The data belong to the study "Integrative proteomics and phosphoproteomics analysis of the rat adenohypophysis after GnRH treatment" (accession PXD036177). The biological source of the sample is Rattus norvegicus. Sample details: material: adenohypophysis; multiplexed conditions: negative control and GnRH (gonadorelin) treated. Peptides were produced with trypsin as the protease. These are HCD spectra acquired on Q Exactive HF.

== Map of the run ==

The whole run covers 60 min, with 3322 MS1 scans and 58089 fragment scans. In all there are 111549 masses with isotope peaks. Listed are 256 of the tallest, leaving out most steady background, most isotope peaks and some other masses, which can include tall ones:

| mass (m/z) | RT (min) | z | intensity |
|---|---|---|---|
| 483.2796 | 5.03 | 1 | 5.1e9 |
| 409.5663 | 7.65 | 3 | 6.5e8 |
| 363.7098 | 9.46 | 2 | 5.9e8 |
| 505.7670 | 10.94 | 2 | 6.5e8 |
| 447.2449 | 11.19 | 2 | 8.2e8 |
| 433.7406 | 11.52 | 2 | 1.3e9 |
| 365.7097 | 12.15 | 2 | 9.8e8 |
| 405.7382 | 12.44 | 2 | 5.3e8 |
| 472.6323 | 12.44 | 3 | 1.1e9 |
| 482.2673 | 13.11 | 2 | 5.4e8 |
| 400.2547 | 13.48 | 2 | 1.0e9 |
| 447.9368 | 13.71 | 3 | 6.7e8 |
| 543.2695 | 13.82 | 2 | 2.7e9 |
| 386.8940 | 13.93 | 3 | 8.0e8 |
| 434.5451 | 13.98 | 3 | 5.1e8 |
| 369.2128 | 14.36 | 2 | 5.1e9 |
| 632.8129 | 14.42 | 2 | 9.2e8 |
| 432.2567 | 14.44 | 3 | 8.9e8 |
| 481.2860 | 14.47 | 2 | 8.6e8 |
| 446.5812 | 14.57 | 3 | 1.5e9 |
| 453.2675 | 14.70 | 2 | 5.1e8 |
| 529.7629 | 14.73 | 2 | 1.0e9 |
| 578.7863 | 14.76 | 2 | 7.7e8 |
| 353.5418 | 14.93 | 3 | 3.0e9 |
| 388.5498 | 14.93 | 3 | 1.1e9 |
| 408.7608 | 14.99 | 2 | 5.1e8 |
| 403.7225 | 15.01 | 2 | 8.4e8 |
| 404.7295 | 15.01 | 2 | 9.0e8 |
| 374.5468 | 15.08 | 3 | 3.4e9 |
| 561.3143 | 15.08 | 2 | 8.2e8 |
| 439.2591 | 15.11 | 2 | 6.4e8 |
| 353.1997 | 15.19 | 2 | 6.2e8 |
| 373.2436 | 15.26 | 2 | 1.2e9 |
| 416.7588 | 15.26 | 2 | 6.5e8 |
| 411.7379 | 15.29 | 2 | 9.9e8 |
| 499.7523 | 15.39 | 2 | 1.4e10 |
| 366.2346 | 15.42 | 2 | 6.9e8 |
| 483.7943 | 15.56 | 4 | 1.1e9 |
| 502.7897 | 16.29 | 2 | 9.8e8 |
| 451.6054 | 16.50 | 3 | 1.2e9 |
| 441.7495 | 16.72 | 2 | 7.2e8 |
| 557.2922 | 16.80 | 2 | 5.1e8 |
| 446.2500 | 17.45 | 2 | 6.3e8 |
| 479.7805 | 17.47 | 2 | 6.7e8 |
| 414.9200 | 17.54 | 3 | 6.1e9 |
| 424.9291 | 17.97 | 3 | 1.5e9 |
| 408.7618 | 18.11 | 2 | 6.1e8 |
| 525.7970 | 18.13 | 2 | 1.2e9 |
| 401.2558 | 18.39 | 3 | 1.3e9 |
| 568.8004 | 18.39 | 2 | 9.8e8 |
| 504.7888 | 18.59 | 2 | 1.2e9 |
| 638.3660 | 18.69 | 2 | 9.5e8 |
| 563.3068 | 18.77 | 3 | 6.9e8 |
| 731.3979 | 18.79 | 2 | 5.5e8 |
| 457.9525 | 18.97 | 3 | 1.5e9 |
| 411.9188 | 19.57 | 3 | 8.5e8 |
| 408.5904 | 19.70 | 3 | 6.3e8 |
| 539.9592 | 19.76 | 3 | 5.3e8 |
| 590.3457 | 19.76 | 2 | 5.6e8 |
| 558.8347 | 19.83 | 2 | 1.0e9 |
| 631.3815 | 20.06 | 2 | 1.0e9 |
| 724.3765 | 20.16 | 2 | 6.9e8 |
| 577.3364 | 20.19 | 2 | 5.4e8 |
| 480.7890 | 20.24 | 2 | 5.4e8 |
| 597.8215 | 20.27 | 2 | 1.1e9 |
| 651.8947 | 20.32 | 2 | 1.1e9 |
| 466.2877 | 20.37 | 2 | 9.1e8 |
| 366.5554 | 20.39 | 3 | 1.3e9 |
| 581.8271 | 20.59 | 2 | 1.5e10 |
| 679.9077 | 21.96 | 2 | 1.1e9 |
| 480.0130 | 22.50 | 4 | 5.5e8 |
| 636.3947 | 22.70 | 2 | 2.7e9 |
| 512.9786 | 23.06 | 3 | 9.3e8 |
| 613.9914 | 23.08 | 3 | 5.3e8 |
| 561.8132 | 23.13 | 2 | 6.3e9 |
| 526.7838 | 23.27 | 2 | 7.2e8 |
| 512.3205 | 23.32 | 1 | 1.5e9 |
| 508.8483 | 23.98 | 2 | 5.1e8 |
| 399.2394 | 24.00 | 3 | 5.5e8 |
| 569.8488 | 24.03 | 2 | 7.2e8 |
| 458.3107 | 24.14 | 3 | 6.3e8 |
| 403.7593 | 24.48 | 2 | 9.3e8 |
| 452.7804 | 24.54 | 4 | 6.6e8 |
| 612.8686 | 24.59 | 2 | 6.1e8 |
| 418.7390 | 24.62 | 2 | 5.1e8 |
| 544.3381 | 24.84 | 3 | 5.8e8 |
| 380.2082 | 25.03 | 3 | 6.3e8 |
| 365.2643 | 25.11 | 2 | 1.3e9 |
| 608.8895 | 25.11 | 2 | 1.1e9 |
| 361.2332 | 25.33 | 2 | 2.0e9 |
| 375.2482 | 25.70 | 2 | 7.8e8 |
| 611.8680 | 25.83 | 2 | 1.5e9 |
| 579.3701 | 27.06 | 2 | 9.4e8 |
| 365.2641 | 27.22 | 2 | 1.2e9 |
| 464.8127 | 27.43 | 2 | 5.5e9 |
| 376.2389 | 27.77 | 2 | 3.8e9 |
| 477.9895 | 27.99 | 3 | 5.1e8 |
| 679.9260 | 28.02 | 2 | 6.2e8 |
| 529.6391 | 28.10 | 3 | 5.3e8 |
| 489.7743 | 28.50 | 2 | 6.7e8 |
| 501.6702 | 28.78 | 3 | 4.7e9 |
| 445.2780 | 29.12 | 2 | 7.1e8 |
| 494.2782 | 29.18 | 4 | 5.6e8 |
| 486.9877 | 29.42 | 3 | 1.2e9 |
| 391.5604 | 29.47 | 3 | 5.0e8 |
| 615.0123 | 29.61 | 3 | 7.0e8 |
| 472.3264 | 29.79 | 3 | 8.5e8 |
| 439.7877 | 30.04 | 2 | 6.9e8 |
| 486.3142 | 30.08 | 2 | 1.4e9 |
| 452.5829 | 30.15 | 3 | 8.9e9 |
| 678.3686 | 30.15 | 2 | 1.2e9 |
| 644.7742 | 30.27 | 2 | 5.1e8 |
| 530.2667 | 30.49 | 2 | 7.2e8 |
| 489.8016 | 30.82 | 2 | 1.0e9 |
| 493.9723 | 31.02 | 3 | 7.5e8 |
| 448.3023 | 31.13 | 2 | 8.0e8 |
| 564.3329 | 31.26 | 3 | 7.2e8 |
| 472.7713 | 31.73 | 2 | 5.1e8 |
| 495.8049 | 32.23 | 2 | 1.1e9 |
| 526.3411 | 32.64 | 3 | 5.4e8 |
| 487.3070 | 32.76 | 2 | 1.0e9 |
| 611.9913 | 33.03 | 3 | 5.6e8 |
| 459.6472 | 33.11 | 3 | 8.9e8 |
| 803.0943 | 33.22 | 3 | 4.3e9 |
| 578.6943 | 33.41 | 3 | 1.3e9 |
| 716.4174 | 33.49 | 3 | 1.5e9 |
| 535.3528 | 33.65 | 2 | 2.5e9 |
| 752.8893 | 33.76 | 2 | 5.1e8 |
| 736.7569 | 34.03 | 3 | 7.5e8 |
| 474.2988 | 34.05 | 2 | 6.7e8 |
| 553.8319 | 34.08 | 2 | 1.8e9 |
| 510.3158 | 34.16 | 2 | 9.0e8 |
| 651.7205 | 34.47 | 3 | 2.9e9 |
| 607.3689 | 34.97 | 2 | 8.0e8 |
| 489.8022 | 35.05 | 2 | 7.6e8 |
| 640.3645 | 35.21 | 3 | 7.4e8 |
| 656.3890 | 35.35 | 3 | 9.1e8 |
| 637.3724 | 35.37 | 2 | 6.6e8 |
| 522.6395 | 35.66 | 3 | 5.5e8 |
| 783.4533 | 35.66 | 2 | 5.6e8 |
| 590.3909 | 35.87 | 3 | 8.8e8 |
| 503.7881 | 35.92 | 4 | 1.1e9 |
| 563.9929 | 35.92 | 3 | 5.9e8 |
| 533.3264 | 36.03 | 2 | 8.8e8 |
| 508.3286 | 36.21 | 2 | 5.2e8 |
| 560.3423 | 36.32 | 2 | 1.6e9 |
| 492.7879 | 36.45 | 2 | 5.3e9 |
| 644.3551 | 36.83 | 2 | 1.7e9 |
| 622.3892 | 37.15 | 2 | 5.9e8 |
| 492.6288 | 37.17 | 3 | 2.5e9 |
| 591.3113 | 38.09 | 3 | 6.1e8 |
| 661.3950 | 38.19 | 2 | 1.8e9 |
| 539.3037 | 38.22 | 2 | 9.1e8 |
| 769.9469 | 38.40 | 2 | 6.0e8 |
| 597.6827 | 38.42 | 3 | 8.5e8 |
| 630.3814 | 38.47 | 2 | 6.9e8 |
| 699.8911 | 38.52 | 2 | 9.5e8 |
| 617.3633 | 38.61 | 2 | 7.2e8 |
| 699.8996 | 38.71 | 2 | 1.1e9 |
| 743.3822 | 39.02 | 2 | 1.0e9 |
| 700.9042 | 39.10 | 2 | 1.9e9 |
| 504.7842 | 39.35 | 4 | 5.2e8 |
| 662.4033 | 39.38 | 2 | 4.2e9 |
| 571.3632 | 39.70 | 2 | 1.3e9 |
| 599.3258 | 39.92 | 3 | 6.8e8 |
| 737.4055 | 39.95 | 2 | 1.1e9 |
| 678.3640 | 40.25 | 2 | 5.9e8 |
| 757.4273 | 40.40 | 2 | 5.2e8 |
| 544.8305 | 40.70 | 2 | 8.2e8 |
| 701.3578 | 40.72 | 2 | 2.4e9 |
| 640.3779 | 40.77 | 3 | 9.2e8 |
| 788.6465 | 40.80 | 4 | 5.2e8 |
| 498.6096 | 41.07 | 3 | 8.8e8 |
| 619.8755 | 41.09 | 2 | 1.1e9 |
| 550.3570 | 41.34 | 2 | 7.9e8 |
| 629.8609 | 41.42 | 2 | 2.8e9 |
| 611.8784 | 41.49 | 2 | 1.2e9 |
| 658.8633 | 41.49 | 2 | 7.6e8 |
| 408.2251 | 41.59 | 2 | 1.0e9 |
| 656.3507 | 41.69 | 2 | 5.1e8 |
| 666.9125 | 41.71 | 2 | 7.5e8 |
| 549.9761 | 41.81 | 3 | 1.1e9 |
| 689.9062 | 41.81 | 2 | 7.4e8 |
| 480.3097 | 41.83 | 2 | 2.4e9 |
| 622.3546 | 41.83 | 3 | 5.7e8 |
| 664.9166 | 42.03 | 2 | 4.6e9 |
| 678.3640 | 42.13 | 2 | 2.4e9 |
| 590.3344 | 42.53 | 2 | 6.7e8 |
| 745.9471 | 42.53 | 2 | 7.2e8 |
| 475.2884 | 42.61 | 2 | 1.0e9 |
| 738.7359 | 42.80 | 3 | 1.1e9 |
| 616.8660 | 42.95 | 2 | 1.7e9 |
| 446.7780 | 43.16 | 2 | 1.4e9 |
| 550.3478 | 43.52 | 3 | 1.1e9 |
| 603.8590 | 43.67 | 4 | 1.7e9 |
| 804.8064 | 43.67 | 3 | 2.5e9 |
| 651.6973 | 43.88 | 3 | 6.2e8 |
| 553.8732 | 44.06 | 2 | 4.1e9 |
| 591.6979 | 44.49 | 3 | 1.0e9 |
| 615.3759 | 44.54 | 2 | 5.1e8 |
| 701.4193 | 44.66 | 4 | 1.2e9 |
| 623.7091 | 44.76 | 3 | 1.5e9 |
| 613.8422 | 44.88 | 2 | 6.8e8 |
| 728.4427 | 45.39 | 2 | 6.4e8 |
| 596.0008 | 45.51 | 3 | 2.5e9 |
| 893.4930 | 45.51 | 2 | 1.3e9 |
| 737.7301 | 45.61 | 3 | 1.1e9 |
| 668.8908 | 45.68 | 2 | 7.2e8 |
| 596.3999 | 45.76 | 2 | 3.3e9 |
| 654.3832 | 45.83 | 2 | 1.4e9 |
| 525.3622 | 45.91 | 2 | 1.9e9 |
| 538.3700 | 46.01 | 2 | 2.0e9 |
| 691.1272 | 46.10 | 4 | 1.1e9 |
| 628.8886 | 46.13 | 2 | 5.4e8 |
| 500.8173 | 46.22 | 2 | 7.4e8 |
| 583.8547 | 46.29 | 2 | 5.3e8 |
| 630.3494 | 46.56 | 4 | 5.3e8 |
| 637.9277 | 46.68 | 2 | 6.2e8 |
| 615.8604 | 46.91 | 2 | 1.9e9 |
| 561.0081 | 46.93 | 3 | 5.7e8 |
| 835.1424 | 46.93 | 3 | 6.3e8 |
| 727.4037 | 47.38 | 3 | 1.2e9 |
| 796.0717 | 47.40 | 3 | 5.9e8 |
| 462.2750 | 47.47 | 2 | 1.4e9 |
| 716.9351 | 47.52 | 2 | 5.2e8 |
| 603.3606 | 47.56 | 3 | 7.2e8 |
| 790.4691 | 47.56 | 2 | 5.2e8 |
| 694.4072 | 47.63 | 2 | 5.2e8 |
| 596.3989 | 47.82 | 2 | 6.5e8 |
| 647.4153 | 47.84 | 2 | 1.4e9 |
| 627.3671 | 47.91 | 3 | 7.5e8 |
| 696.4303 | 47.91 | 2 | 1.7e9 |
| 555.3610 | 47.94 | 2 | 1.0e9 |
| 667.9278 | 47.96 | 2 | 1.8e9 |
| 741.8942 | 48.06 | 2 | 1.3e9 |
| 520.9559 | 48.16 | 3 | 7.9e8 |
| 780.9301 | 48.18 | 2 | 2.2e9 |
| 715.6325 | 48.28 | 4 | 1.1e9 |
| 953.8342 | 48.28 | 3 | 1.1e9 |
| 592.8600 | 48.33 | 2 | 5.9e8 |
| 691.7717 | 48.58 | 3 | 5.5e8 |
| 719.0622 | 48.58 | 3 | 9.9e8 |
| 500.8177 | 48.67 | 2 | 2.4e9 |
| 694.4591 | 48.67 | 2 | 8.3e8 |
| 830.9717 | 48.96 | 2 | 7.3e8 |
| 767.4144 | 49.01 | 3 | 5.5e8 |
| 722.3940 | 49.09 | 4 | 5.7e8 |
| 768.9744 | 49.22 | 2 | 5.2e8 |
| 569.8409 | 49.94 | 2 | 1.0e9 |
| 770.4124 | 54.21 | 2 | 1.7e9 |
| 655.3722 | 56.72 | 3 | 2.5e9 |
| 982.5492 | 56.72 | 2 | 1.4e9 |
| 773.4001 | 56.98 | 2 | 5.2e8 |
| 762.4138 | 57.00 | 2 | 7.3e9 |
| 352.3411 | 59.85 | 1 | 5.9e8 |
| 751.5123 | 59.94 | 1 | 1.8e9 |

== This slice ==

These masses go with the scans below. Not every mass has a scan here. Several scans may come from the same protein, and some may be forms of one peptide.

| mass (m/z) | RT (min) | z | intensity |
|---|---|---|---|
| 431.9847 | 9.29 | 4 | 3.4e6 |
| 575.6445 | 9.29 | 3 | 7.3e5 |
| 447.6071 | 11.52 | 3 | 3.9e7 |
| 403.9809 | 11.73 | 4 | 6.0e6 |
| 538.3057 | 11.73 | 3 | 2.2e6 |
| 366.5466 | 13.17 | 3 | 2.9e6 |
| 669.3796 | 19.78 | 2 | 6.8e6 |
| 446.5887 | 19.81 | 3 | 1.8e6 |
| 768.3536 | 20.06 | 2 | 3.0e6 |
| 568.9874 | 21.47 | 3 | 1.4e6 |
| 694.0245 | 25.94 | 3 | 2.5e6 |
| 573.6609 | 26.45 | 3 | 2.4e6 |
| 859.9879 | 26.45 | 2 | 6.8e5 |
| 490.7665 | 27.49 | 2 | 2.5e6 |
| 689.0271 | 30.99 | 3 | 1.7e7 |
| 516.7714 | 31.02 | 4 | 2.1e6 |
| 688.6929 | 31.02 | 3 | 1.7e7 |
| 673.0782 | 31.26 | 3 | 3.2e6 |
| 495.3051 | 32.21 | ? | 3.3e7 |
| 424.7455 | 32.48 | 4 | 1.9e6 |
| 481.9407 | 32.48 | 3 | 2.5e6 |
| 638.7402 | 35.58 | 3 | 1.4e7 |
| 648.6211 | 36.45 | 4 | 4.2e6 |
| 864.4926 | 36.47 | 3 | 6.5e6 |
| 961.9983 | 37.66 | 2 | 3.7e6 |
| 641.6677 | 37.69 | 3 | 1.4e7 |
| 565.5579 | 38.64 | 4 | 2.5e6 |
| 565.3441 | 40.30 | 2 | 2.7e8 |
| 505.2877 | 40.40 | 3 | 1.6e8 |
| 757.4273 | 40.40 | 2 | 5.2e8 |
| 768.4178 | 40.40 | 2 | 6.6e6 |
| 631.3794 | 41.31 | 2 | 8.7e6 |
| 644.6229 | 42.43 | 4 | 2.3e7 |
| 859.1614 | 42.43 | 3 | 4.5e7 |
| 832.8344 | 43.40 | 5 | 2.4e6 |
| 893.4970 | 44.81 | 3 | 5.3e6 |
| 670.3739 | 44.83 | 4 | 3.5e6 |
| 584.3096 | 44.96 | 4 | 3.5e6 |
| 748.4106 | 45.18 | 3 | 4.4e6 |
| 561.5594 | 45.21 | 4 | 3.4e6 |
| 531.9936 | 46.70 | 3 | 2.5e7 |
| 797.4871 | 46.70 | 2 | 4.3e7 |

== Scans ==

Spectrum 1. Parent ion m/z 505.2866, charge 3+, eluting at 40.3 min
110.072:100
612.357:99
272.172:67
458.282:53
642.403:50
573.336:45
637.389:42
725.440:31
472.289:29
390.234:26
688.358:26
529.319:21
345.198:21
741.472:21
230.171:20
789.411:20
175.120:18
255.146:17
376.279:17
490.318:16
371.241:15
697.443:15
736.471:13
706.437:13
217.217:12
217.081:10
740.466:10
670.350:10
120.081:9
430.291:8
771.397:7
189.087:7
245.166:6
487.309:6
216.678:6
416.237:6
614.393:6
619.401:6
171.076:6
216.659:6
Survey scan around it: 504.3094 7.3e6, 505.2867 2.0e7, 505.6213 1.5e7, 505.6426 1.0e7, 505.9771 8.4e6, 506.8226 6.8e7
Peak identities: y1 +R 175.120; y2 +P 272.172; y3 +V 371.241; y4 +T 472.289; y5 +T 573.336; y6 +D 688.358; y7 +T 789.411; b1 +(tmt)-D 345.198; b2 +I 458.282; b4 +PG 612.357; b5 +L 725.440; y2-NH3 255.146; y6-H2O 670.350; y7-H2O 771.397; a2 430.291; a5 697.443; TD-CO internal 189.087; TD internal 217.081; cleaved tag 230.171
Best match: (tmt)-DIPGLTDTTVPR, probability 0.99

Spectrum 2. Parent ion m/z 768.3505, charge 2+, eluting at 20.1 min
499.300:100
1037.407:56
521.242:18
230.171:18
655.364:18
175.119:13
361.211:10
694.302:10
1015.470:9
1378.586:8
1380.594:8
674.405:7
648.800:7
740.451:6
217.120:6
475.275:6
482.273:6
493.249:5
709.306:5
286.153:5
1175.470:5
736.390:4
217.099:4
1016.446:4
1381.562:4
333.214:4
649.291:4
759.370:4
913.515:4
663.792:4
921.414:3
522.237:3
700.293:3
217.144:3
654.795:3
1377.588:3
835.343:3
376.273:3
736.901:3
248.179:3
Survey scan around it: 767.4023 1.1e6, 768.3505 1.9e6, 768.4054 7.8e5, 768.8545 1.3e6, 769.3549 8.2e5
Peak identities: y1 +R 175.119; y4 +PVQ 499.300; y9 1015.470; b1 +(tmt)-M 361.211; b2 +C(cam) 521.242; b5 +PGC(cam) 835.343; b7 +SD 1037.407; y2-NH3 286.153; y4-NH3 482.273; a1 333.214; a2 493.249; cleaved tag 230.171
Best match: (tmt)-MC(cam)PGC(cam)SDPVQR, probability 0.85; alternatively other, probability 0.15

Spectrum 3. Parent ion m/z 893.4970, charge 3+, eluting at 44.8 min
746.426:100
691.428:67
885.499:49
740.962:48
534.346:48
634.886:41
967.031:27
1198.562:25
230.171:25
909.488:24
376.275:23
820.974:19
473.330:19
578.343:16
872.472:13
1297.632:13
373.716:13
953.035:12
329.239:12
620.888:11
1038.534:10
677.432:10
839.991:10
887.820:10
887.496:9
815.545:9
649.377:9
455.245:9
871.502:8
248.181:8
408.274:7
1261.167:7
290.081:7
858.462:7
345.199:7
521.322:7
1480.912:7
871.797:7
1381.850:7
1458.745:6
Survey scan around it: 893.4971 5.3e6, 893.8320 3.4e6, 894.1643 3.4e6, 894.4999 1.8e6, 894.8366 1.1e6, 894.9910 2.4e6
Peak identities: y1 +K(tmt) 376.275; y3 +GT 534.346; y4 +D 649.377; y5 +P 746.426; y5 2+ 373.716; y6 +Y 909.488; y6 2+ 455.245; y7 +E 1038.534; y8 +C(cam) 1198.562; y9 +V 1297.632; b1 +(tmt)-D 345.199; b3 +IK(tmt) 815.545; b3 2+ 408.274; b5 2+ +PE 521.322; b6 2+ +N 578.343; b7 2+ +L 634.886; b8 +L 1381.850; b8 2+ 691.428; b9 +V 1480.912; b9 2+ 740.962; b10 2+ +C(cam) 820.974; b11 2+ +E 885.499; b12 2+ +Y 967.031; precursor-H2O 3+ 887.496; precursor-NH3 3+ 887.820; C(cam)E internal 290.081; cleaved tag 230.171
Best match: (tmt)-DIK(tmt)PENLLVC(cam)EYPDGTK(tmt), probability 0.99

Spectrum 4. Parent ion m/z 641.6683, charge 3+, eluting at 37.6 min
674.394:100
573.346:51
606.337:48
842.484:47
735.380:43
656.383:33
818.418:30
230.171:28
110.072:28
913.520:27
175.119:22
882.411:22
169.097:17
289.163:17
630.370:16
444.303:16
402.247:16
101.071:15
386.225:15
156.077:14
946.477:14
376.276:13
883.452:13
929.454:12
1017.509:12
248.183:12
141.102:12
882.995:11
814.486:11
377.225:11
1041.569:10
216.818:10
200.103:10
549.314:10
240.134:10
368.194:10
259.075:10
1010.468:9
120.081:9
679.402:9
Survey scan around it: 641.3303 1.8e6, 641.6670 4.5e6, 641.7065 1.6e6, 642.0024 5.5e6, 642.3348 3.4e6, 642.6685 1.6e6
Peak identities: y1 +R 175.119; y2 +N 289.163; y3 +L 402.247; y4 +F 549.314; y5 +G 606.337; y6 +E 735.380; y6 2+ 368.194; y7 +M(ox) 882.411; y8 +Q 1010.468; b2 +(tmt)-TL 444.303; b3 +E 573.346; b4 +T 674.394; b6 +PA 842.484; b7 +A 913.520; y7-CH4SO 818.418; y8-CH4SO 946.477; y9-CH4SO 1017.509; b4-H2O 656.383; a6 814.486; PA-CO internal 141.102; PA internal 169.097; AQ internal 200.103; PAA internal 240.134; imm(Q) 101.071; imm(F) 120.081; cleaved tag 230.171
Best match: (tmt)-TLETPAAQM(ox)EGFLNR, probability 0.99

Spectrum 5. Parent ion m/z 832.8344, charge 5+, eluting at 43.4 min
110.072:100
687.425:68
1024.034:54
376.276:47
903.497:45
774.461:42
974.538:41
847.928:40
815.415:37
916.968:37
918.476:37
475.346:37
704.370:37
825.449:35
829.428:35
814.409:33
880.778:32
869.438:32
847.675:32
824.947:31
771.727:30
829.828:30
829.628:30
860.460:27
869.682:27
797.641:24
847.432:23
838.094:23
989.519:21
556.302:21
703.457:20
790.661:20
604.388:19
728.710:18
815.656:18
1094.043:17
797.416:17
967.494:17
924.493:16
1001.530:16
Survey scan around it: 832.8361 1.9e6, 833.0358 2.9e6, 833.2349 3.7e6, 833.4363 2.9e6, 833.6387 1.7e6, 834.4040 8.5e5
Peak identities: y1 +K(tmt) 376.276; y2 +V 475.346; y4 +PD 687.425; y5 +S 774.461; y6 +E 903.497; y7 +A 974.538; y8 2+ +H 556.302; y11 2+ +PQA 704.370; y14 2+ +GAL 824.947; y15 2+ +A 860.460; y16 2+ +Q 924.493; b14 2+ 916.968; b15 2+ +T 967.494; b16 2+ +L 1024.034; b17 3+ +H 728.710; b18 3+ +E 771.727; b19 3+ +Q 814.409; b20 3+ +A 838.094; b22 3+ +GA 880.778; b23 3+ +L 918.476; precursor-NH3 5+ 829.428; imm(H) 110.072; y14 2+ isotope 825.449; precursor-NH3 5+ isotope 829.628; precursor-NH3 5+ 2nd isotope 829.828
Best match: (tmt)-DVAEEISNYRPTIDTLHEQAGALPQAHAESPDVK(tmt), probability 0.90

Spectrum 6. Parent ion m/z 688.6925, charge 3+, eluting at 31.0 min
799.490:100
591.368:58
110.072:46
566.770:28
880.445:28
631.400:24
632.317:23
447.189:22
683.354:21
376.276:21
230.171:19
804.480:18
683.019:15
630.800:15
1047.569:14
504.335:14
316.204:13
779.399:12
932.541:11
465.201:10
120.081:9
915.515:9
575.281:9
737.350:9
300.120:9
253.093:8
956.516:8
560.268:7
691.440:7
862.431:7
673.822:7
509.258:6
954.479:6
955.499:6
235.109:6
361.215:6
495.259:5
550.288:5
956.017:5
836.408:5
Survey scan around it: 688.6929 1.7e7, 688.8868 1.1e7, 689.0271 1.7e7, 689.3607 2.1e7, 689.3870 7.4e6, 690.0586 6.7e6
Peak identities: y1 +K(tmt) 376.276; y2 +Q 504.335; y3 +S 591.368; y5 +NV 804.480; y6 +Q 932.541; y7 +D 1047.569; b1 +(tmt)-M 361.215; b5 779.399; b6 +T 880.445; b7 2+ +H 509.258; b8 2+ +D 566.770; b9 2+ +Q 630.800; b11 2+ +NV 737.350; y6-NH3 915.515; b6-H2O 862.431; precursor-NH3 3+ 683.019; HD internal 253.093; imm(H) 110.072; imm(F) 120.081; cleaved tag 230.171; precursor-NH3 3+ isotope 683.354
Best match: (tmt)-MVGDFTHDQNVSQK(tmt), probability 0.99

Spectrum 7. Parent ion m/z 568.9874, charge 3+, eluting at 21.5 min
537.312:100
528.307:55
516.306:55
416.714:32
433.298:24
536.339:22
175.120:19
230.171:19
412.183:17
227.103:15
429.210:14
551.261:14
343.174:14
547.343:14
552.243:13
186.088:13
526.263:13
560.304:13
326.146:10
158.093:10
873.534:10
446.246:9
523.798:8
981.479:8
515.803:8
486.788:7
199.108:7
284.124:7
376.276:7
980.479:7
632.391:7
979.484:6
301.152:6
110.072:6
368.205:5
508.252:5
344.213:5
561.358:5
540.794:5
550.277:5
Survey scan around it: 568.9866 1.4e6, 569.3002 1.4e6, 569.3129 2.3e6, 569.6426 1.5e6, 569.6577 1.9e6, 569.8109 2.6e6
Peak identities: y1 +K(tmt) 376.276; y2 +G 433.298; y3 +Q 561.358; y4 +A 632.391; y7 +GLA 873.534; y9 2+ +MN(deam) 560.304; b5 2+ 416.714; cleaved tag 230.171
Best match: (tmt)-RAEMN(deam)GLAAQGK(tmt), probability 0.95

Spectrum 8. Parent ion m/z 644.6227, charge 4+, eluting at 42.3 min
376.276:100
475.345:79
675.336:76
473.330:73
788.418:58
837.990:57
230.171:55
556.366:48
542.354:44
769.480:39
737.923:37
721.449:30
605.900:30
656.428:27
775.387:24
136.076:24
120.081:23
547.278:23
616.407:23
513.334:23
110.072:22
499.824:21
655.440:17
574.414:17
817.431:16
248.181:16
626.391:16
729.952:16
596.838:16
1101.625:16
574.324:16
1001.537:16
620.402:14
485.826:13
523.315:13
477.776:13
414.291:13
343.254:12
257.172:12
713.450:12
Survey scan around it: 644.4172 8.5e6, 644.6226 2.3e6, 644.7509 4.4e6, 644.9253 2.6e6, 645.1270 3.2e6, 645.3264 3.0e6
Peak identities: y1 +K(tmt) 376.276; y2 +V 475.345; y3 +V 574.414; y9 2+ 729.952; y11 2+ +SE 837.990; b3 +(tmt)-EGM 547.278; b4 +Q 675.336; b5 +L 788.418; b9 2+ 737.923; b14 2+ 1001.537; cleaved tag 230.171
Best match: (tmt)-EGMQLISEK(tmt)PETEAVVK(tmt), probability 0.99

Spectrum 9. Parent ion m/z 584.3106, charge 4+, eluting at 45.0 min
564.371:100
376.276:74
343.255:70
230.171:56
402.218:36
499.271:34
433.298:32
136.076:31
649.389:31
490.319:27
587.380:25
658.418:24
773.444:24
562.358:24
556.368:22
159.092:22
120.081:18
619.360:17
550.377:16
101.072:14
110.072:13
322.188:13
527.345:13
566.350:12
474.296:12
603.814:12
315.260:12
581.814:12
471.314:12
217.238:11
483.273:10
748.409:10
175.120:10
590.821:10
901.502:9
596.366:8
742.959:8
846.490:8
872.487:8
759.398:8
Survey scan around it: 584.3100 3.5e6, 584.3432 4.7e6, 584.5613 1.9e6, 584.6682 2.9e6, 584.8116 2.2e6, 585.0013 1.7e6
Peak identities: y1 +K(tmt) 376.276; y2 +G 433.298; y3 +Y 596.366; b6 2+ 483.273; b8 2+ +SQ 590.821; b8-H2O 2+ 581.814; imm(Q) 101.072; imm(H) 110.072; imm(Y) 136.076; imm(W) 159.092; cleaved tag 230.171
Best match: (tmt)-WLHGLESQIQSDDYGK(tmt), probability 0.90

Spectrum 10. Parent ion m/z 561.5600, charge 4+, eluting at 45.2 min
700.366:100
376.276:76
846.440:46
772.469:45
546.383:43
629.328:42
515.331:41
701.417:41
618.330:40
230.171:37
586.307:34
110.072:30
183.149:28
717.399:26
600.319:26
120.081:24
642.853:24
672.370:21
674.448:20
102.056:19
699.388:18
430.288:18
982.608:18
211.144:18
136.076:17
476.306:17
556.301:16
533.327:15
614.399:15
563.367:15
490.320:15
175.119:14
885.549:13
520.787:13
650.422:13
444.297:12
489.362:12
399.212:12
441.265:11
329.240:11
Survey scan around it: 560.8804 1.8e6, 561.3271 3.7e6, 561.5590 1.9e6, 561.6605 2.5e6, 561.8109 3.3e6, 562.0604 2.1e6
Peak identities: y1 +K(tmt) 376.276; y2 +I 489.362; y3 +G 546.383; y4 +Q 674.448; y7 2+ +N(deam)NH 520.787; y8 2+ +M 586.307; y9 2+ +L 642.853; y10 2+ +L 699.388; b4 618.330; b5 +V 717.399; b6 +E 846.440; b4-H2O 600.319; imm(E) 102.056; imm(H) 110.072; cleaved tag 230.171
Best match: (tmt)-DVSSVELLMN(deam)NHQGIK(tmt), probability 0.50; alternatively (tmt)-DVSSVELLMNN(deam)HQGIK(tmt), probability 0.45

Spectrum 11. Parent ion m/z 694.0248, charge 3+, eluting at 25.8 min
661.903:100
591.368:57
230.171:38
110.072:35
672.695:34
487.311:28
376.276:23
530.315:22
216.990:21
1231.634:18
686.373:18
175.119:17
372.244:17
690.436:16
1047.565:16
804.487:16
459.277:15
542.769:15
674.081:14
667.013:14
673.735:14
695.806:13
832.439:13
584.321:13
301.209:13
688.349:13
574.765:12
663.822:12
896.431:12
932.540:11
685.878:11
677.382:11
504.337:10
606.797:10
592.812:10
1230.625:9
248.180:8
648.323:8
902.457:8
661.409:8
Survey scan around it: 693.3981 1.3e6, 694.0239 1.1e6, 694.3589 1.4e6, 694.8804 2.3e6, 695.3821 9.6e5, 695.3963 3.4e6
Against scan 6, the neutral mass is about 16.00 Da heavier. Shared peaks include that scan's y1, y2, y3, y5, y6 and y7. Shifted by that mass, divided by the ion's charge: scan 6's b6 to 896.431, b8 2+ to 574.765.
Peak identities: y1 +K(tmt) 376.276; y2 +Q 504.337; y3 +S 591.368; y4 +V 690.436; y5 +N 804.487; y6 +Q 932.540; y7 +D 1047.565; y8 2+ +H 592.812; b4 648.323; b6 +FT 896.431; b8 2+ +HD 574.765; b10 2+ +QN 695.806; y2-NH3 487.311; b4-CH4SO 584.321; b6-CH4SO 832.439; precursor-CH4SO 3+ 672.695; precursor-NH3 3+ 688.349; imm(H) 110.072; cleaved tag 230.171
Best match: (tmt)-M(ox)VGDFTHDQNVSQK(tmt), probability 0.99

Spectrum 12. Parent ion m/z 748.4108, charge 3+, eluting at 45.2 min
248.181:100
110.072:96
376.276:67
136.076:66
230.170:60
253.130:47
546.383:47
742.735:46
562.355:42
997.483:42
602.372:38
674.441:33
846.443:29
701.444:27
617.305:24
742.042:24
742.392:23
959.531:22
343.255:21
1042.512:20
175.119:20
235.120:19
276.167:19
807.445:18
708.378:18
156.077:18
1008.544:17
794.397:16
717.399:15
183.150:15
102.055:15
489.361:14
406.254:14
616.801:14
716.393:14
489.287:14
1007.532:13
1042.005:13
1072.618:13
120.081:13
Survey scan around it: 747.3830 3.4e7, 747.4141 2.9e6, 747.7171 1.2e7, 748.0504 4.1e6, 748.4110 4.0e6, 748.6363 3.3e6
Peak identities: y1 +K(tmt) 376.276; y2 +I 489.361; y3 +G 546.383; y4 +Q 674.441; y5 2+ +H 406.254; b5 717.399; b6 +E 846.443; b7 +L 959.531; b8 +L 1072.618; precursor-NH3 3+ 742.735; imm(E) 102.055; imm(H) 110.072; cleaved tag 230.170
Best match: (tmt)-DVSSVELLMNN(deam)HQGIK(tmt), probability 0.50; alternatively (tmt)-DVSSVELLMN(deam)NHQGIK(tmt), probability 0.45

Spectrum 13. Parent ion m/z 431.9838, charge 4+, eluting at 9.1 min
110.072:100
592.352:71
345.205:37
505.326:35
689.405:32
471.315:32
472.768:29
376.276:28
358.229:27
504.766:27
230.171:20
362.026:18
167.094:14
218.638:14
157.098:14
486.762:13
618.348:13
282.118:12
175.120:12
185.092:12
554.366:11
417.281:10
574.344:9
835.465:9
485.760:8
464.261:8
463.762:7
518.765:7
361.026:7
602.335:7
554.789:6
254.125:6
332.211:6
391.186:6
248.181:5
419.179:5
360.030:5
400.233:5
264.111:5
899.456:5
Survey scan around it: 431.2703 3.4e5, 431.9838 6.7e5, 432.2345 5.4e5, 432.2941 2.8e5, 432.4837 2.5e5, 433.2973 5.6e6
Peak identities: y1 +K(tmt) 376.276; y2 +E 505.326; y3 +S 592.352; y4 +P 689.405; y4 2+ 345.205; y7 2+ +SGH 485.760; b1 +(tmt)-Q 358.229; b2 +L 471.315; b3 +M(ox) 618.348; b6 +HSG 899.456; b7 2+ +H 518.765; y3-H2O 574.344; b6-CH4SO 835.465; PS-CO internal 157.098; PS internal 185.092; HSG-H2O internal 264.111; HSG internal 282.118; HSGH internal 419.179; imm(H) 110.072; cleaved tag 230.171
Best match: (tmt)-QLM(ox)HSGHPSEK(tmt), probability 0.99

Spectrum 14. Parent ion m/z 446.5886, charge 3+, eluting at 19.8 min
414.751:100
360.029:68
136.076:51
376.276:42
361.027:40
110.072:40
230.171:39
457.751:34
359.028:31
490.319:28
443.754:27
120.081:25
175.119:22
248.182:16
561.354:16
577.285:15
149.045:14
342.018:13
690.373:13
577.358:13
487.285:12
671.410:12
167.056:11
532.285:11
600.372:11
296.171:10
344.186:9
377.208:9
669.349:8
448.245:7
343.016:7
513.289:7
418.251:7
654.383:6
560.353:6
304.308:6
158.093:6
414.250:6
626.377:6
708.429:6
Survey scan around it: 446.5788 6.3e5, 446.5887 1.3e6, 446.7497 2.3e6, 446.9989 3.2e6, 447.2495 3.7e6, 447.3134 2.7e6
Peak identities: y1 +K(tmt) 376.276; y2 +N 490.319; y3 +S 577.358; b1 +(tmt)-M(ox) 377.208; b2 +A 448.245; b3 +E 577.285; b4 +L 690.373; b3-CH4SO 513.289; b4-CH4SO 626.377; cleaved tag 230.171
Best match: (tmt)-M(ox)AELASNK(tmt), probability 0.99

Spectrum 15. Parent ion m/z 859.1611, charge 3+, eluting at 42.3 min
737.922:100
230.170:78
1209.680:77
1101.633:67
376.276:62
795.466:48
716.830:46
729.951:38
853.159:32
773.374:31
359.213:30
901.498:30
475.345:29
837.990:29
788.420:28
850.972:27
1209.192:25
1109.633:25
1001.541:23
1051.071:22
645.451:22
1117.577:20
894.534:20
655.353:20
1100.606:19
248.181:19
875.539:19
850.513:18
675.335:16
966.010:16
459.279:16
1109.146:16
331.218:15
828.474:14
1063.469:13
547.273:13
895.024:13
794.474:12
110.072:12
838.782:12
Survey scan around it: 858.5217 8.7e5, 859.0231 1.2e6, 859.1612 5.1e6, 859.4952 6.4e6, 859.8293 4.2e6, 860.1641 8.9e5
Same neutral mass as scan 8, in a different charge state and at about the same time. Shared peaks include that scan's b4, b5, b9 2+, b14 2+, y1, y2, y9 2+ and y11 2+.
Peak identities: y1 +K(tmt) 376.276; y2 +V 475.345; y4 +AV 645.451; y6 +TE 875.539; y8 +PE 1101.633; y9 2+ +K(tmt) 729.951; y10 2+ +E 794.474; y11 2+ +S 837.990; y12 2+ +I 894.534; y16 2+ 1109.146; b1 +(tmt)-E 359.213; b3 +GM 547.273; b4 +Q 675.335; b5 +L 788.420; b6 +I 901.498; b8 +SE 1117.577; b9 2+ +K(tmt) 737.922; b11 2+ +PE 850.972; b13 2+ +TE 966.010; b14 2+ +A 1001.541; b15 2+ +V 1051.071; b16 2+ +V 1100.606; a1 331.218; precursor-H2O 3+ 853.159; cleaved tag 230.170
Best match: (tmt)-EGMQLISEK(tmt)PETEAVVK(tmt), probability 0.99

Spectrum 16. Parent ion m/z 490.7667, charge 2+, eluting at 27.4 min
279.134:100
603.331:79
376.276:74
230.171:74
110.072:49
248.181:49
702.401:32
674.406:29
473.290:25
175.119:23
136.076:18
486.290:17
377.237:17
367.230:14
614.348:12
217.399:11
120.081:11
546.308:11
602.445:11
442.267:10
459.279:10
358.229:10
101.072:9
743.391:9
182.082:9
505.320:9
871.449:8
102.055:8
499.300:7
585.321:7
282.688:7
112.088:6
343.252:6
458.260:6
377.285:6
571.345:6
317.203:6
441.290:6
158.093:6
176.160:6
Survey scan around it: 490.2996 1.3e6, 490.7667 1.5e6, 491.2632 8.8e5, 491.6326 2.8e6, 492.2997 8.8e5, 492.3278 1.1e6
Peak identities: y1 +Y 182.082; y2 +P 279.134; b1 +(tmt)-S 317.203; b3 +AA 459.279; b4 +S 546.308; b5 +G 603.331; b6 +V 702.401; b5-H2O 585.321; a6 674.406; imm(Y) 136.076; cleaved tag 230.171
Best match: (tmt)-SAASGVPY, probability 0.99

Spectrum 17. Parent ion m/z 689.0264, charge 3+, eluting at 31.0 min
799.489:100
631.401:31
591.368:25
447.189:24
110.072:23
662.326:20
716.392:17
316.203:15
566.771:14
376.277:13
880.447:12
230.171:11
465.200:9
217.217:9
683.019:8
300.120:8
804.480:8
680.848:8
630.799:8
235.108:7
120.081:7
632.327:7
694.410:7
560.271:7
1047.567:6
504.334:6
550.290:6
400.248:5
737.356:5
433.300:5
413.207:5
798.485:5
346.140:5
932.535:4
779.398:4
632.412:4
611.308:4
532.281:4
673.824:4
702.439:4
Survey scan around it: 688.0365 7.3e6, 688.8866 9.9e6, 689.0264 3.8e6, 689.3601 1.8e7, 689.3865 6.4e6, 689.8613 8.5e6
Peak identities: y1 +K(tmt) 376.277; y2 +Q 504.334; y3 +S 591.368; y5 +NV 804.480; y6 +Q 932.535; y7 +D 1047.567; b4 632.327; b5 +F 779.398; b6 +T 880.447; b8 2+ +HD 566.771; b9 2+ +Q 630.799; b11 2+ +NV 737.356; precursor-NH3 3+ 683.019; imm(H) 110.072; imm(F) 120.081; cleaved tag 230.171
Best match: (tmt)-MVGDFTHDQNVSQK(tmt) with an M+1 precursor, probability 0.99

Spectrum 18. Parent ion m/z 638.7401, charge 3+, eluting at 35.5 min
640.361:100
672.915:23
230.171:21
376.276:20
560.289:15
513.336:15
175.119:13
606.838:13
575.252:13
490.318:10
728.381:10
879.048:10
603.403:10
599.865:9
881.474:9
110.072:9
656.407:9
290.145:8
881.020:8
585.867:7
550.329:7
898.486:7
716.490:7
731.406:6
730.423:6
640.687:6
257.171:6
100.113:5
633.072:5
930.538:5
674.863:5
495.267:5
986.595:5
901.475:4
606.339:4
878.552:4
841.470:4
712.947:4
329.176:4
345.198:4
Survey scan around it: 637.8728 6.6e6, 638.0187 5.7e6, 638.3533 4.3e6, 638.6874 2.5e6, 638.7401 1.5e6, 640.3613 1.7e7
Peak identities: y1 +K(tmt) 376.276; y2 +N 490.318; y3 +I 603.403; y4 +L 716.490; b1 +(tmt)-D 345.198; b6 2+ 550.329; b7 2+ +V 599.865; b8 2+ +L 656.407; b9 2+ +I 712.947; cleaved tag 230.171
Best match: (tmt)-DVK(tmt)PSNVLINK(tmt), probability 0.99

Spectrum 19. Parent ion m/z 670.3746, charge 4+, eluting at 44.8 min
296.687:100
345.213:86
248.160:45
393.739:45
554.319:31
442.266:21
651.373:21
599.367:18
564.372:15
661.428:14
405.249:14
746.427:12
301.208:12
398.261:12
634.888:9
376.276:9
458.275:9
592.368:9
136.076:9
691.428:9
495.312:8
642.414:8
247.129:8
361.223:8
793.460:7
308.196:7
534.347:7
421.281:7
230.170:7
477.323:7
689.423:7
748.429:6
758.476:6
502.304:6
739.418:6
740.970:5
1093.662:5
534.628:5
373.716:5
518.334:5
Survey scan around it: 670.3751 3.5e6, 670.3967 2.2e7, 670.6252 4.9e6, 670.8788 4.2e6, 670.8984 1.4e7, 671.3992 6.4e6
Same neutral mass as scan 3, in a different charge state and at about the same time. Recurring here: scan 3's b7 2+, b8 2+, b9 2+, y1, y3, y5 and y5 2+.
Peak identities: y1 +K(tmt) 376.276; y2 +T 477.323; y3 +G 534.347; y5 +PD 746.427; y5 2+ 373.716; b2 +(tmt)-DI 458.275; b7 2+ 634.888; b8 2+ +L 691.428; b9 2+ +V 740.970; imm(Y) 136.076; cleaved tag 230.170
Best match: (tmt)-DIK(tmt)PENLLVC(cam)EYPDGTK(tmt), probability 0.90

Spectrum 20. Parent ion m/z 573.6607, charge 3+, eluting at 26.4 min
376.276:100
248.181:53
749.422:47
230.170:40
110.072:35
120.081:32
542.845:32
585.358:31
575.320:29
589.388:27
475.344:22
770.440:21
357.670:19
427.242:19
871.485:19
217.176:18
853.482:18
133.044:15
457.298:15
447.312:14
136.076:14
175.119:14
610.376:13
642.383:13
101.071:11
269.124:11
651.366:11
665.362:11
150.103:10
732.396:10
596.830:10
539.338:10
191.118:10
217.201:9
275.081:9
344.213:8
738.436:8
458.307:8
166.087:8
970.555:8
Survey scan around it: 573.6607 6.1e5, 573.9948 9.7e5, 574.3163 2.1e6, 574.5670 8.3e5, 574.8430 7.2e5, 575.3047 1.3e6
Peak identities: y1 +K(tmt) 376.276; y2 +V 475.344; y3 +N 589.388; y4 +C(cam) 749.422; b1 +(tmt)-N 344.213; b2 +L 457.298; b3 +Q 585.358; b4 +G 642.383; b5 +Q 770.440; b6 +T 871.485; b7 +V 970.555; y4-NH3 732.396; b6-H2O 853.482; C(cam)N internal 275.081; imm(Q) 101.071; imm(C(cam)) 133.044; cleaved tag 230.170
Best match: (tmt)-NLQGQTVC(cam)NVK(tmt), probability 0.99

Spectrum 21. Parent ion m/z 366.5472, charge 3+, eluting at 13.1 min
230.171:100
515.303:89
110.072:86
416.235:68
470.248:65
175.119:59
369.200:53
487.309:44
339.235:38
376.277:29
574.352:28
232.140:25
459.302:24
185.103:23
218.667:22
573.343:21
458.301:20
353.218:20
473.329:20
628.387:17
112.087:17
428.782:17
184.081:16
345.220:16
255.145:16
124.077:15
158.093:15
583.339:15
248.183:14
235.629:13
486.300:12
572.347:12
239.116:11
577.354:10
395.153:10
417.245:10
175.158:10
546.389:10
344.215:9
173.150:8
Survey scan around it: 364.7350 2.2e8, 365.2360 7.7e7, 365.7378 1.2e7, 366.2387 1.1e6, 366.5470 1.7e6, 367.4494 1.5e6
Peak identities: y1 +R 175.119; y2 +G 232.140; y3 +H 369.200; y3 2+ 185.103; y4 +T 470.248; y4 2+ 235.629; b2 +(tmt)-Q(deam)G 416.235; b3 +V 515.303; b4 +L 628.387; y1-NH3 158.093; a3 487.309; TH internal 239.116; imm(H) 110.072; imm(R-NH3) 112.087; cleaved tag 230.171
Best match: (tmt)-Q(deam)GVLTHGR, probability 0.98

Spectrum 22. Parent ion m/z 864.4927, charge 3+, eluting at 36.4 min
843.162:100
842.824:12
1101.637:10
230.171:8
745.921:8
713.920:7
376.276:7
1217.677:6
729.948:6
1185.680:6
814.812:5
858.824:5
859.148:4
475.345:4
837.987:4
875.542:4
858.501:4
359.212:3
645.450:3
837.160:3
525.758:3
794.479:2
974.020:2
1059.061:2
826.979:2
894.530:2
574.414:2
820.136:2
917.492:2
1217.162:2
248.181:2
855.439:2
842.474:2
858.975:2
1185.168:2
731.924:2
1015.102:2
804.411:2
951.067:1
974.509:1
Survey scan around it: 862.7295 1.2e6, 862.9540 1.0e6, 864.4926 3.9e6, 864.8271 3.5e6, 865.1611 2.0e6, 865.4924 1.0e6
Against scan 8, the neutral mass is about 15.99 Da heavier. The peaks in common include that scan's y1, y2, y3, y9 2+ and y11 2+. Shifted by that mass, divided by the ion's charge: that scan's b5 to 804.411, b9 2+ to 745.921.
Peak identities: y1 +K(tmt) 376.276; y2 +V 475.345; y3 +V 574.414; y4 +A 645.450; y6 +TE 875.542; y8 +PE 1101.637; y9 2+ +K(tmt) 729.948; y10 2+ +E 794.479; y11 2+ +S 837.987; y12 2+ +I 894.530; y13 2+ +L 951.067; y14 2+ +Q 1015.102; b1 +(tmt)-E 359.212; b5 804.411; b6 +I 917.492; b9 2+ +SEK(tmt) 745.921; b11 2+ +PE 858.975; b13 2+ +TE 974.020; b15 2+ +AV 1059.061; precursor-CH4SO 3+ 843.162; precursor-H2O 3+ 858.501; precursor-NH3 3+ 858.824; cleaved tag 230.171
Best match: (tmt)-EGM(ox)QLISEK(tmt)PETEAVVK(tmt), probability 0.99

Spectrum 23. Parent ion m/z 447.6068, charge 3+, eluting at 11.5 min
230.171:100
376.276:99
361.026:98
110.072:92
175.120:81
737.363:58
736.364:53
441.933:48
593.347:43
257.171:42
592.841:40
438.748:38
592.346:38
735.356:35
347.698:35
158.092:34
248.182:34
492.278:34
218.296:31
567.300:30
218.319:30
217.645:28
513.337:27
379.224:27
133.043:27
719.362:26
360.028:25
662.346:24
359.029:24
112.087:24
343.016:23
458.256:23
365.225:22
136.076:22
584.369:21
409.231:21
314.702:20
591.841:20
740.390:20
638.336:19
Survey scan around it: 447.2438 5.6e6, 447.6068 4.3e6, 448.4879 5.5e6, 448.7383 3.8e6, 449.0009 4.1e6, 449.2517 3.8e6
Peak identities: y1 +K(tmt) 376.276; y2 +H 513.337; y2 2+ 257.171; y3 +A 584.369; b3 2+ +(tmt)-RLE 314.702; b4 2+ +E 379.224; precursor-NH3 3+ 441.933; imm(H) 110.072; imm(R-NH3) 112.087; cleaved tag 230.171
Best match: (tmt)-RLEEAHK(tmt), probability 0.98

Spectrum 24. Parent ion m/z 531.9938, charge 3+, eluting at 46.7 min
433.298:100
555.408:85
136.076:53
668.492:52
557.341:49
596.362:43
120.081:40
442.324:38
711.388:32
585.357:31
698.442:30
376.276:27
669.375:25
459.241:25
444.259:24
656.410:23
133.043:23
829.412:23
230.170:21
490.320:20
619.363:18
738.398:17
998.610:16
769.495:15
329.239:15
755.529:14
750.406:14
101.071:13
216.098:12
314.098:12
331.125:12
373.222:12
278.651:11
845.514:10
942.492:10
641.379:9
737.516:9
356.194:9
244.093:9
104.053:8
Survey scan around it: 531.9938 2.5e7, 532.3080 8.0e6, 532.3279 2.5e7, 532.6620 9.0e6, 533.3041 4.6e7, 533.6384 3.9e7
Peak identities: y1 +K(tmt) 376.276; y2 +G 433.298; y3 +Y 596.362; y4 +D 711.388; y4 2+ 356.194; b1 +(tmt)-V 329.239; b2 +L 442.324; b3 +L 555.408; b4 +L 668.492; b5 +S 755.529; b7 +QD 998.610; b5-H2O 737.516; SQ internal 216.098; QD internal 244.093; SQD internal 331.125; imm(Q) 101.071; imm(Y) 136.076; cleaved tag 230.170
Best match: (tmt)-VLLLSQDYGK(tmt), probability 0.99
Likely also present: (tmt)-NLQLFMENK(tmt), 3+, precursor 532.31. Ions: y2 490.320; b3 585.357; y3 619.363; b4 698.442; y4 750.406; b5 845.514

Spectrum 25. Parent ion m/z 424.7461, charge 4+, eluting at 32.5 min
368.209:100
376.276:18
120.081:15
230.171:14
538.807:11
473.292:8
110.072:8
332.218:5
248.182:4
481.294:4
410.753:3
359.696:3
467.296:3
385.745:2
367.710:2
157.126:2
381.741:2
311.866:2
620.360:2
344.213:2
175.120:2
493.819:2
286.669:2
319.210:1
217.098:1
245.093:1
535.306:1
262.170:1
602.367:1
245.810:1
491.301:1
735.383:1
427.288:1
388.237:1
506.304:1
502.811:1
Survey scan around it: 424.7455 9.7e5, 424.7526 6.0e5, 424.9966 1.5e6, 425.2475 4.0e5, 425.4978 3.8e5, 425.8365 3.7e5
Peak identities: y1 +K(tmt) 376.276; y2 +D(-h2o) 473.292; y3 +F 620.360; y4 +D 735.383; b2 2+ +(tmt)-HR 262.170; b4 2+ +PD 368.209; b4 3+ 245.810; b6 2+ +LI 481.294; b7 2+ +D 538.807; b2-NH3 506.304; b3-H2O 602.367; b4-NH3 2+ 359.696; FD(-h2o)-CO internal 217.098; FD(-h2o) internal 245.093; imm(H) 110.072; imm(F) 120.081; cleaved tag 230.171
Best match: (tmt)-HRPDLIDFD(-h2o)K(tmt), probability 0.85; alternatively other, probability 0.15

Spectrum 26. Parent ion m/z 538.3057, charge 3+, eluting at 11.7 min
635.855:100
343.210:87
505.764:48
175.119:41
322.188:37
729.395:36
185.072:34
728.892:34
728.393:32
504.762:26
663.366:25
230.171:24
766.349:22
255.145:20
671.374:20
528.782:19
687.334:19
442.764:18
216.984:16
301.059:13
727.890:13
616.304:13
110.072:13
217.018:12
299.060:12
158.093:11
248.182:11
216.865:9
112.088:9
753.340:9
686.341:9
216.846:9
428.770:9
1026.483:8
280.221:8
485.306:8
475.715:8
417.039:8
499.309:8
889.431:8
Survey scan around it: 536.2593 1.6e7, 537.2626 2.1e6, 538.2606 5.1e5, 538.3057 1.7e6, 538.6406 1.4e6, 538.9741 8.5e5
Peak identities: y1 +R 175.119; y3 +AP 343.210; y6 +TGD 616.304; y7 +I 729.395; y8 +C(cam) 889.431; y9 +H 1026.483; b3 2+ +(tmt)-K(tmt)HC(cam) 442.764; b4 2+ +I 499.309; b7 2+ +TGD 635.855; b8 2+ +A 671.374; y1-NH3 158.093; y2-NH3 255.145; imm(H) 110.072; imm(R-NH3) 112.088; cleaved tag 230.171
Best match: (tmt)-K(tmt)HC(cam)ITGDAPR, probability 0.99

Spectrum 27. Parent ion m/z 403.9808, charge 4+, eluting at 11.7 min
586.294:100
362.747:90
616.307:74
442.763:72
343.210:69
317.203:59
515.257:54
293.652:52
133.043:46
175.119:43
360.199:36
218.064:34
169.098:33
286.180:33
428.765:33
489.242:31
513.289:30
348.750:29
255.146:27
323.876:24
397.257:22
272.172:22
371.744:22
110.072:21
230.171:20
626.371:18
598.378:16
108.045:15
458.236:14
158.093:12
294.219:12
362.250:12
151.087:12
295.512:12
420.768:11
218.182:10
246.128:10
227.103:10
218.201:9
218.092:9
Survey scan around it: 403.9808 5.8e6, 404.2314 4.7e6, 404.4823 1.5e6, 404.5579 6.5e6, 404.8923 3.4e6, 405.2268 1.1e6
The same neutral mass as scan 26, in a different charge state and at about the same time. Shared peaks include scan 26's b3 2+, y1, y3 and y6.
Peak identities: y1 +R 175.119; y2 +P 272.172; y3 +A 343.210; y4 +D 458.236; y5 +G 515.257; y6 +T 616.307; b1 2+ +(tmt)-K(tmt) 294.219; b2 2+ +H 362.747; b3 2+ +C(cam) 442.763; b3 3+ 295.512; y1-NH3 158.093; y2-NH3 255.146; AP internal 169.098; imm(H) 110.072; imm(C(cam)) 133.043; cleaved tag 230.171
Best match: (tmt)-K(tmt)HC(cam)ITGDAPR, probability 0.99

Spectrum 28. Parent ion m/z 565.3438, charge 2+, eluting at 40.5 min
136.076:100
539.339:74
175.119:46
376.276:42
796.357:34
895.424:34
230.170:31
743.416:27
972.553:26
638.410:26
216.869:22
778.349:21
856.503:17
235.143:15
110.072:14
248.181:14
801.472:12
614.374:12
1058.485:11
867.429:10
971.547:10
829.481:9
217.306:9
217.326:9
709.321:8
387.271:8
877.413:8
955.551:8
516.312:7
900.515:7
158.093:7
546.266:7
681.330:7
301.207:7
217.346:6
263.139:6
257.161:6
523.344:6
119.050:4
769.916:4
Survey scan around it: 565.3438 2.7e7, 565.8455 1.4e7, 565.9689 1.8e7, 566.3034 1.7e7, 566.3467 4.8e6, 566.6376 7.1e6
Peak identities: y1 +R 175.119; y3 +LV 387.271; y4 +E 516.312; y7 +ALE 829.481; b1 +(tmt)-A 301.207; b4 +ALE 614.374; b5 +E 743.416; b6 +L 856.503; y1-NH3 158.093; y2-NH3 257.161; cleaved tag 230.170
Best match: (tmt)-AALEELVR, probability 0.99

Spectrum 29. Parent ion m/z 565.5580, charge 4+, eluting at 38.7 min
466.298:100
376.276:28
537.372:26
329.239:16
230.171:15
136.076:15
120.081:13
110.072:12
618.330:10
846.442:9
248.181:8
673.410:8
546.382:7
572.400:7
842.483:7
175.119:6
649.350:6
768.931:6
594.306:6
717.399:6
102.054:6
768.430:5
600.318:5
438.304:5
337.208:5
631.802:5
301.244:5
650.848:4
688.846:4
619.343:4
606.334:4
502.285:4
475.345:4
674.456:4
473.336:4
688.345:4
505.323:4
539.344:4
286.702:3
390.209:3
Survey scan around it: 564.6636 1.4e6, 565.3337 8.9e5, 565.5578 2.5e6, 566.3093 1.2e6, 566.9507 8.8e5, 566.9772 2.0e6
Peak identities: y1 +K(tmt) 376.276; y3 +GI 546.382; y8 2+ 594.306; y9 2+ +L 650.848; b4 618.330; b5 +V 717.399; b6 +E 846.442; b4-H2O 600.318; imm(E) 102.054; imm(H) 110.072; cleaved tag 230.171
Best match: (tmt)-DVSSVELLM(ox)NN(deam)HQGIK(tmt), probability 0.40; alternatively (tmt)-DVSSVELLM(ox)N(deam)NHQGIK(tmt), probability 0.40; alternatively (tmt)-DVSSVELLM(ox)NNHQ(deam)GIK(tmt), probability 0.05; alternatively other, probability 0.15

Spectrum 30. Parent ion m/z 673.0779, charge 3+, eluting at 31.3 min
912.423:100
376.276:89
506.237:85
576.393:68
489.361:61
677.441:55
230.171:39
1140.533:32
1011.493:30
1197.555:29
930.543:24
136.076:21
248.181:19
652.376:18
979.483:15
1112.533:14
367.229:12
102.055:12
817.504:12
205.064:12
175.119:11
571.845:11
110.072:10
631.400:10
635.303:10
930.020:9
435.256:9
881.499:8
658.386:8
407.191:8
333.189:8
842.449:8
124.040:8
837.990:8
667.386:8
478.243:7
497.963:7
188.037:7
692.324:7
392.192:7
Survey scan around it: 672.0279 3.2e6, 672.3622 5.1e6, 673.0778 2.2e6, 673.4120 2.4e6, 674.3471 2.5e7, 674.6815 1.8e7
Peak identities: y1 +K(tmt) 376.276; y11 2+ 837.990; b6 2+ 571.845; imm(E) 102.055; cleaved tag 230.171
Best match: (tmt)-ISEK(tmt)PETEAVVK(tmt), probability 0.50; alternatively other, probability 0.50

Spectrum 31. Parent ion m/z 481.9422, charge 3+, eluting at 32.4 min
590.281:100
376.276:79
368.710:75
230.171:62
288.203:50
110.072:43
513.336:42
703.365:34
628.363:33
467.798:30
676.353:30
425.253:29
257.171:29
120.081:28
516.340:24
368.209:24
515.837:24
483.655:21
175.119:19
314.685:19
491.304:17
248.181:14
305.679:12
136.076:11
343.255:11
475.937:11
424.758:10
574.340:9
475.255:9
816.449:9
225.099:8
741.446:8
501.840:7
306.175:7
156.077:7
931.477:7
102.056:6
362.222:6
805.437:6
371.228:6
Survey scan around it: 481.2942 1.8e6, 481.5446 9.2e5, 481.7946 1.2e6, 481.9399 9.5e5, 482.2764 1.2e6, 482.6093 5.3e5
Peak identities: y1 +K(tmt) 376.276; y2 +H 513.336; y2 2+ 257.171; y3 +N(deam) 628.363; y3 2+ 314.685; y4 +L 741.446; y4 2+ 371.228; b2 +(tmt)-MN 475.255; b3 +D 590.281; b4 +I 703.365; b5 +L 816.449; b6 +N(deam) 931.477; y3-NH3 2+ 306.175; precursor-H2O 3+ 475.937; imm(H) 110.072; cleaved tag 230.171
Best match: (tmt)-MNDILN(deam)HK(tmt), probability 0.99

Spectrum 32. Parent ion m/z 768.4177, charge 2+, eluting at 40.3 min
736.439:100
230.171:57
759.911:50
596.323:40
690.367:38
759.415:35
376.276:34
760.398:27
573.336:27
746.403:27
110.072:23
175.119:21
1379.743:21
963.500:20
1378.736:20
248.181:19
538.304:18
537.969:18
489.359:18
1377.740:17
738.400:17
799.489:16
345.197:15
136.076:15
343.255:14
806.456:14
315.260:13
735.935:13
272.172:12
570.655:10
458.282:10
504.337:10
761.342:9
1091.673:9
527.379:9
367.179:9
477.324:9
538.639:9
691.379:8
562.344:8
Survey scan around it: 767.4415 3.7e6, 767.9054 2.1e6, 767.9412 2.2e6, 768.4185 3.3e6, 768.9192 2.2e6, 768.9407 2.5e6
Peak identities: none made
Best match: unidentified

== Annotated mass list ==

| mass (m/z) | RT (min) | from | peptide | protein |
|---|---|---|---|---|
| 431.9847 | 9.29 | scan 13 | (tmt)-QLM(ox)HSGHPSEK(tmt) | Sptbn1 |
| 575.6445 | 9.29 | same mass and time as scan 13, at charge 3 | (tmt)-QLM(ox)HSGHPSEK(tmt) | Sptbn1 |
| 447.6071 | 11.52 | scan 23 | (tmt)-RLEEAHK(tmt) | Sptbn1 |
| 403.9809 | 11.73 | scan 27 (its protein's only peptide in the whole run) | (tmt)-K(tmt)HC(cam)ITGDAPR | Usp35 (rests on one peptide) |
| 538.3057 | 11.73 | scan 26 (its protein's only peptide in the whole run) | (tmt)-K(tmt)HC(cam)ITGDAPR | Usp35 (rests on one peptide) |
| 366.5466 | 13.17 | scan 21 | (tmt)-Q(deam)GVLTHGR | Rps6 |
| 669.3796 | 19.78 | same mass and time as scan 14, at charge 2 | (tmt)-M(ox)AELASNK(tmt) | Sptbn1 |
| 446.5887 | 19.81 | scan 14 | (tmt)-M(ox)AELASNK(tmt) | Sptbn1 |
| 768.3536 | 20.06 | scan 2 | (tmt)-MC(cam)PGC(cam)SDPVQR | Cbll1 |
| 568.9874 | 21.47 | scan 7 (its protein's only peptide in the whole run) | (tmt)-RAEMN(deam)GLAAQGK(tmt) | Aldoc (rests on one peptide) |
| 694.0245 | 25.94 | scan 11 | (tmt)-M(ox)VGDFTHDQNVSQK(tmt) | Nup205 |
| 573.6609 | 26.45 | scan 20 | (tmt)-NLQGQTVC(cam)NVK(tmt) | Nup205 |
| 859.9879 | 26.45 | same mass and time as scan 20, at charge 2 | (tmt)-NLQGQTVC(cam)NVK(tmt) | Nup205 |
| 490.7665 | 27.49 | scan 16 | (tmt)-SAASGVPY | Sptbn1 |
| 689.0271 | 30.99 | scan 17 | (tmt)-MVGDFTHDQNVSQK(tmt) with an M+1 precursor | Nup205 |
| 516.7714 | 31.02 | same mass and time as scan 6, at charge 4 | (tmt)-MVGDFTHDQNVSQK(tmt) | Nup205 |
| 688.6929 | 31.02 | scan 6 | (tmt)-MVGDFTHDQNVSQK(tmt) | Nup205 |
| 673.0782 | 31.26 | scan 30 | (tmt)-ISEK(tmt)PETEAVVK(tmt) (only a guess) | Sptbn1, if the peptide is right |
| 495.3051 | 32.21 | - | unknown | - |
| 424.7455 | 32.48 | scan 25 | (tmt)-HRPDLIDFD(-h2o)K(tmt) | Sptbn1 |
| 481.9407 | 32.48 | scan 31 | (tmt)-MNDILN(deam)HK(tmt) | Blmh |
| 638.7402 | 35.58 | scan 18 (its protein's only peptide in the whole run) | (tmt)-DVK(tmt)PSNVLINK(tmt) | Map2k3 (rests on one peptide) |
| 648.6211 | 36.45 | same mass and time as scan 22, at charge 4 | (tmt)-EGM(ox)QLISEK(tmt)PETEAVVK(tmt) | Sptbn1 |
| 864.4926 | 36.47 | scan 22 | (tmt)-EGM(ox)QLISEK(tmt)PETEAVVK(tmt) | Sptbn1 |
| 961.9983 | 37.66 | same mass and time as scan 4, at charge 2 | (tmt)-TLETPAAQM(ox)EGFLNR | Sptbn1 |
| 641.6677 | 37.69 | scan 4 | (tmt)-TLETPAAQM(ox)EGFLNR | Sptbn1 |
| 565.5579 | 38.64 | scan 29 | (tmt)-DVSSVELLM(ox)NN(deam)HQGIK(tmt) (site uncertain) | Sptbn1 |
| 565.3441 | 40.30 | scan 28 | (tmt)-AALEELVR | Hars1 |
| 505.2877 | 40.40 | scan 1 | (tmt)-DIPGLTDTTVPR | Rps6 |
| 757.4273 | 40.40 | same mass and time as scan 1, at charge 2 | (tmt)-DIPGLTDTTVPR | Rps6 |
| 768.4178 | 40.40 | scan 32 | unknown | - |
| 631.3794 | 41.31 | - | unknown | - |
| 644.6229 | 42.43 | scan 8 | (tmt)-EGMQLISEK(tmt)PETEAVVK(tmt) | Sptbn1 |
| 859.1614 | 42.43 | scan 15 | (tmt)-EGMQLISEK(tmt)PETEAVVK(tmt) | Sptbn1 |
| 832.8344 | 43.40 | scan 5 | (tmt)-DVAEEISNYRPTIDTLHEQAGALPQAHAESPDVK(tmt) | Sptbn1 |
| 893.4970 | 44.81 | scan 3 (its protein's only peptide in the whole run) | (tmt)-DIK(tmt)PENLLVC(cam)EYPDGTK(tmt) | Dclk2 (rests on one peptide) |
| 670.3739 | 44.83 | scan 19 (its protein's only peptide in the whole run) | (tmt)-DIK(tmt)PENLLVC(cam)EYPDGTK(tmt) | Dclk2 (rests on one peptide) |
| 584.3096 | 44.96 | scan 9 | (tmt)-WLHGLESQIQSDDYGK(tmt) | Sptbn1 |
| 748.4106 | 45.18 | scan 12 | (tmt)-DVSSVELLMNN(deam)HQGIK(tmt) (site uncertain) | Sptbn1 |
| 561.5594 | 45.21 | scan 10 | (tmt)-DVSSVELLMN(deam)NHQGIK(tmt) (site uncertain) | Sptbn1 |
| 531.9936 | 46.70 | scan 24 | (tmt)-VLLLSQDYGK(tmt) | Sptbn1 |
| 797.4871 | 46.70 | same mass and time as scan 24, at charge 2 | (tmt)-VLLLSQDYGK(tmt) | Sptbn1 |

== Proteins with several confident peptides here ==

- Scans 1 and 21: 2 peptides of Small ribosomal subunit protein eS6 (Rps6, P62755). These scans cover residues 65-72 and 120-131 of its 249 residues.
- Scans 4, 5, 8, 9, 10, 12, 13, 14, 15, 16, 22, 23, 24, 25 and 29: 11 peptides of Spectrin beta chain (Sptbn1, A6JQC5). These scans cover residues 215-224, 549-558, 788-821, 914-924, 1320-1327, 1336-1352, 1395-1410, 1587-1593, 1942-1957, 2191-2205 and 2241-2248 of its 2363 residues. Scan 30 may belong here too.
- Scans 6, 11, 17 and 20: 2 peptides of Nucleoporin 205 (Nup205, A0A8I5ZJ67). These scans cover residues 974-987 and 1261-1271 of its 2049 residues.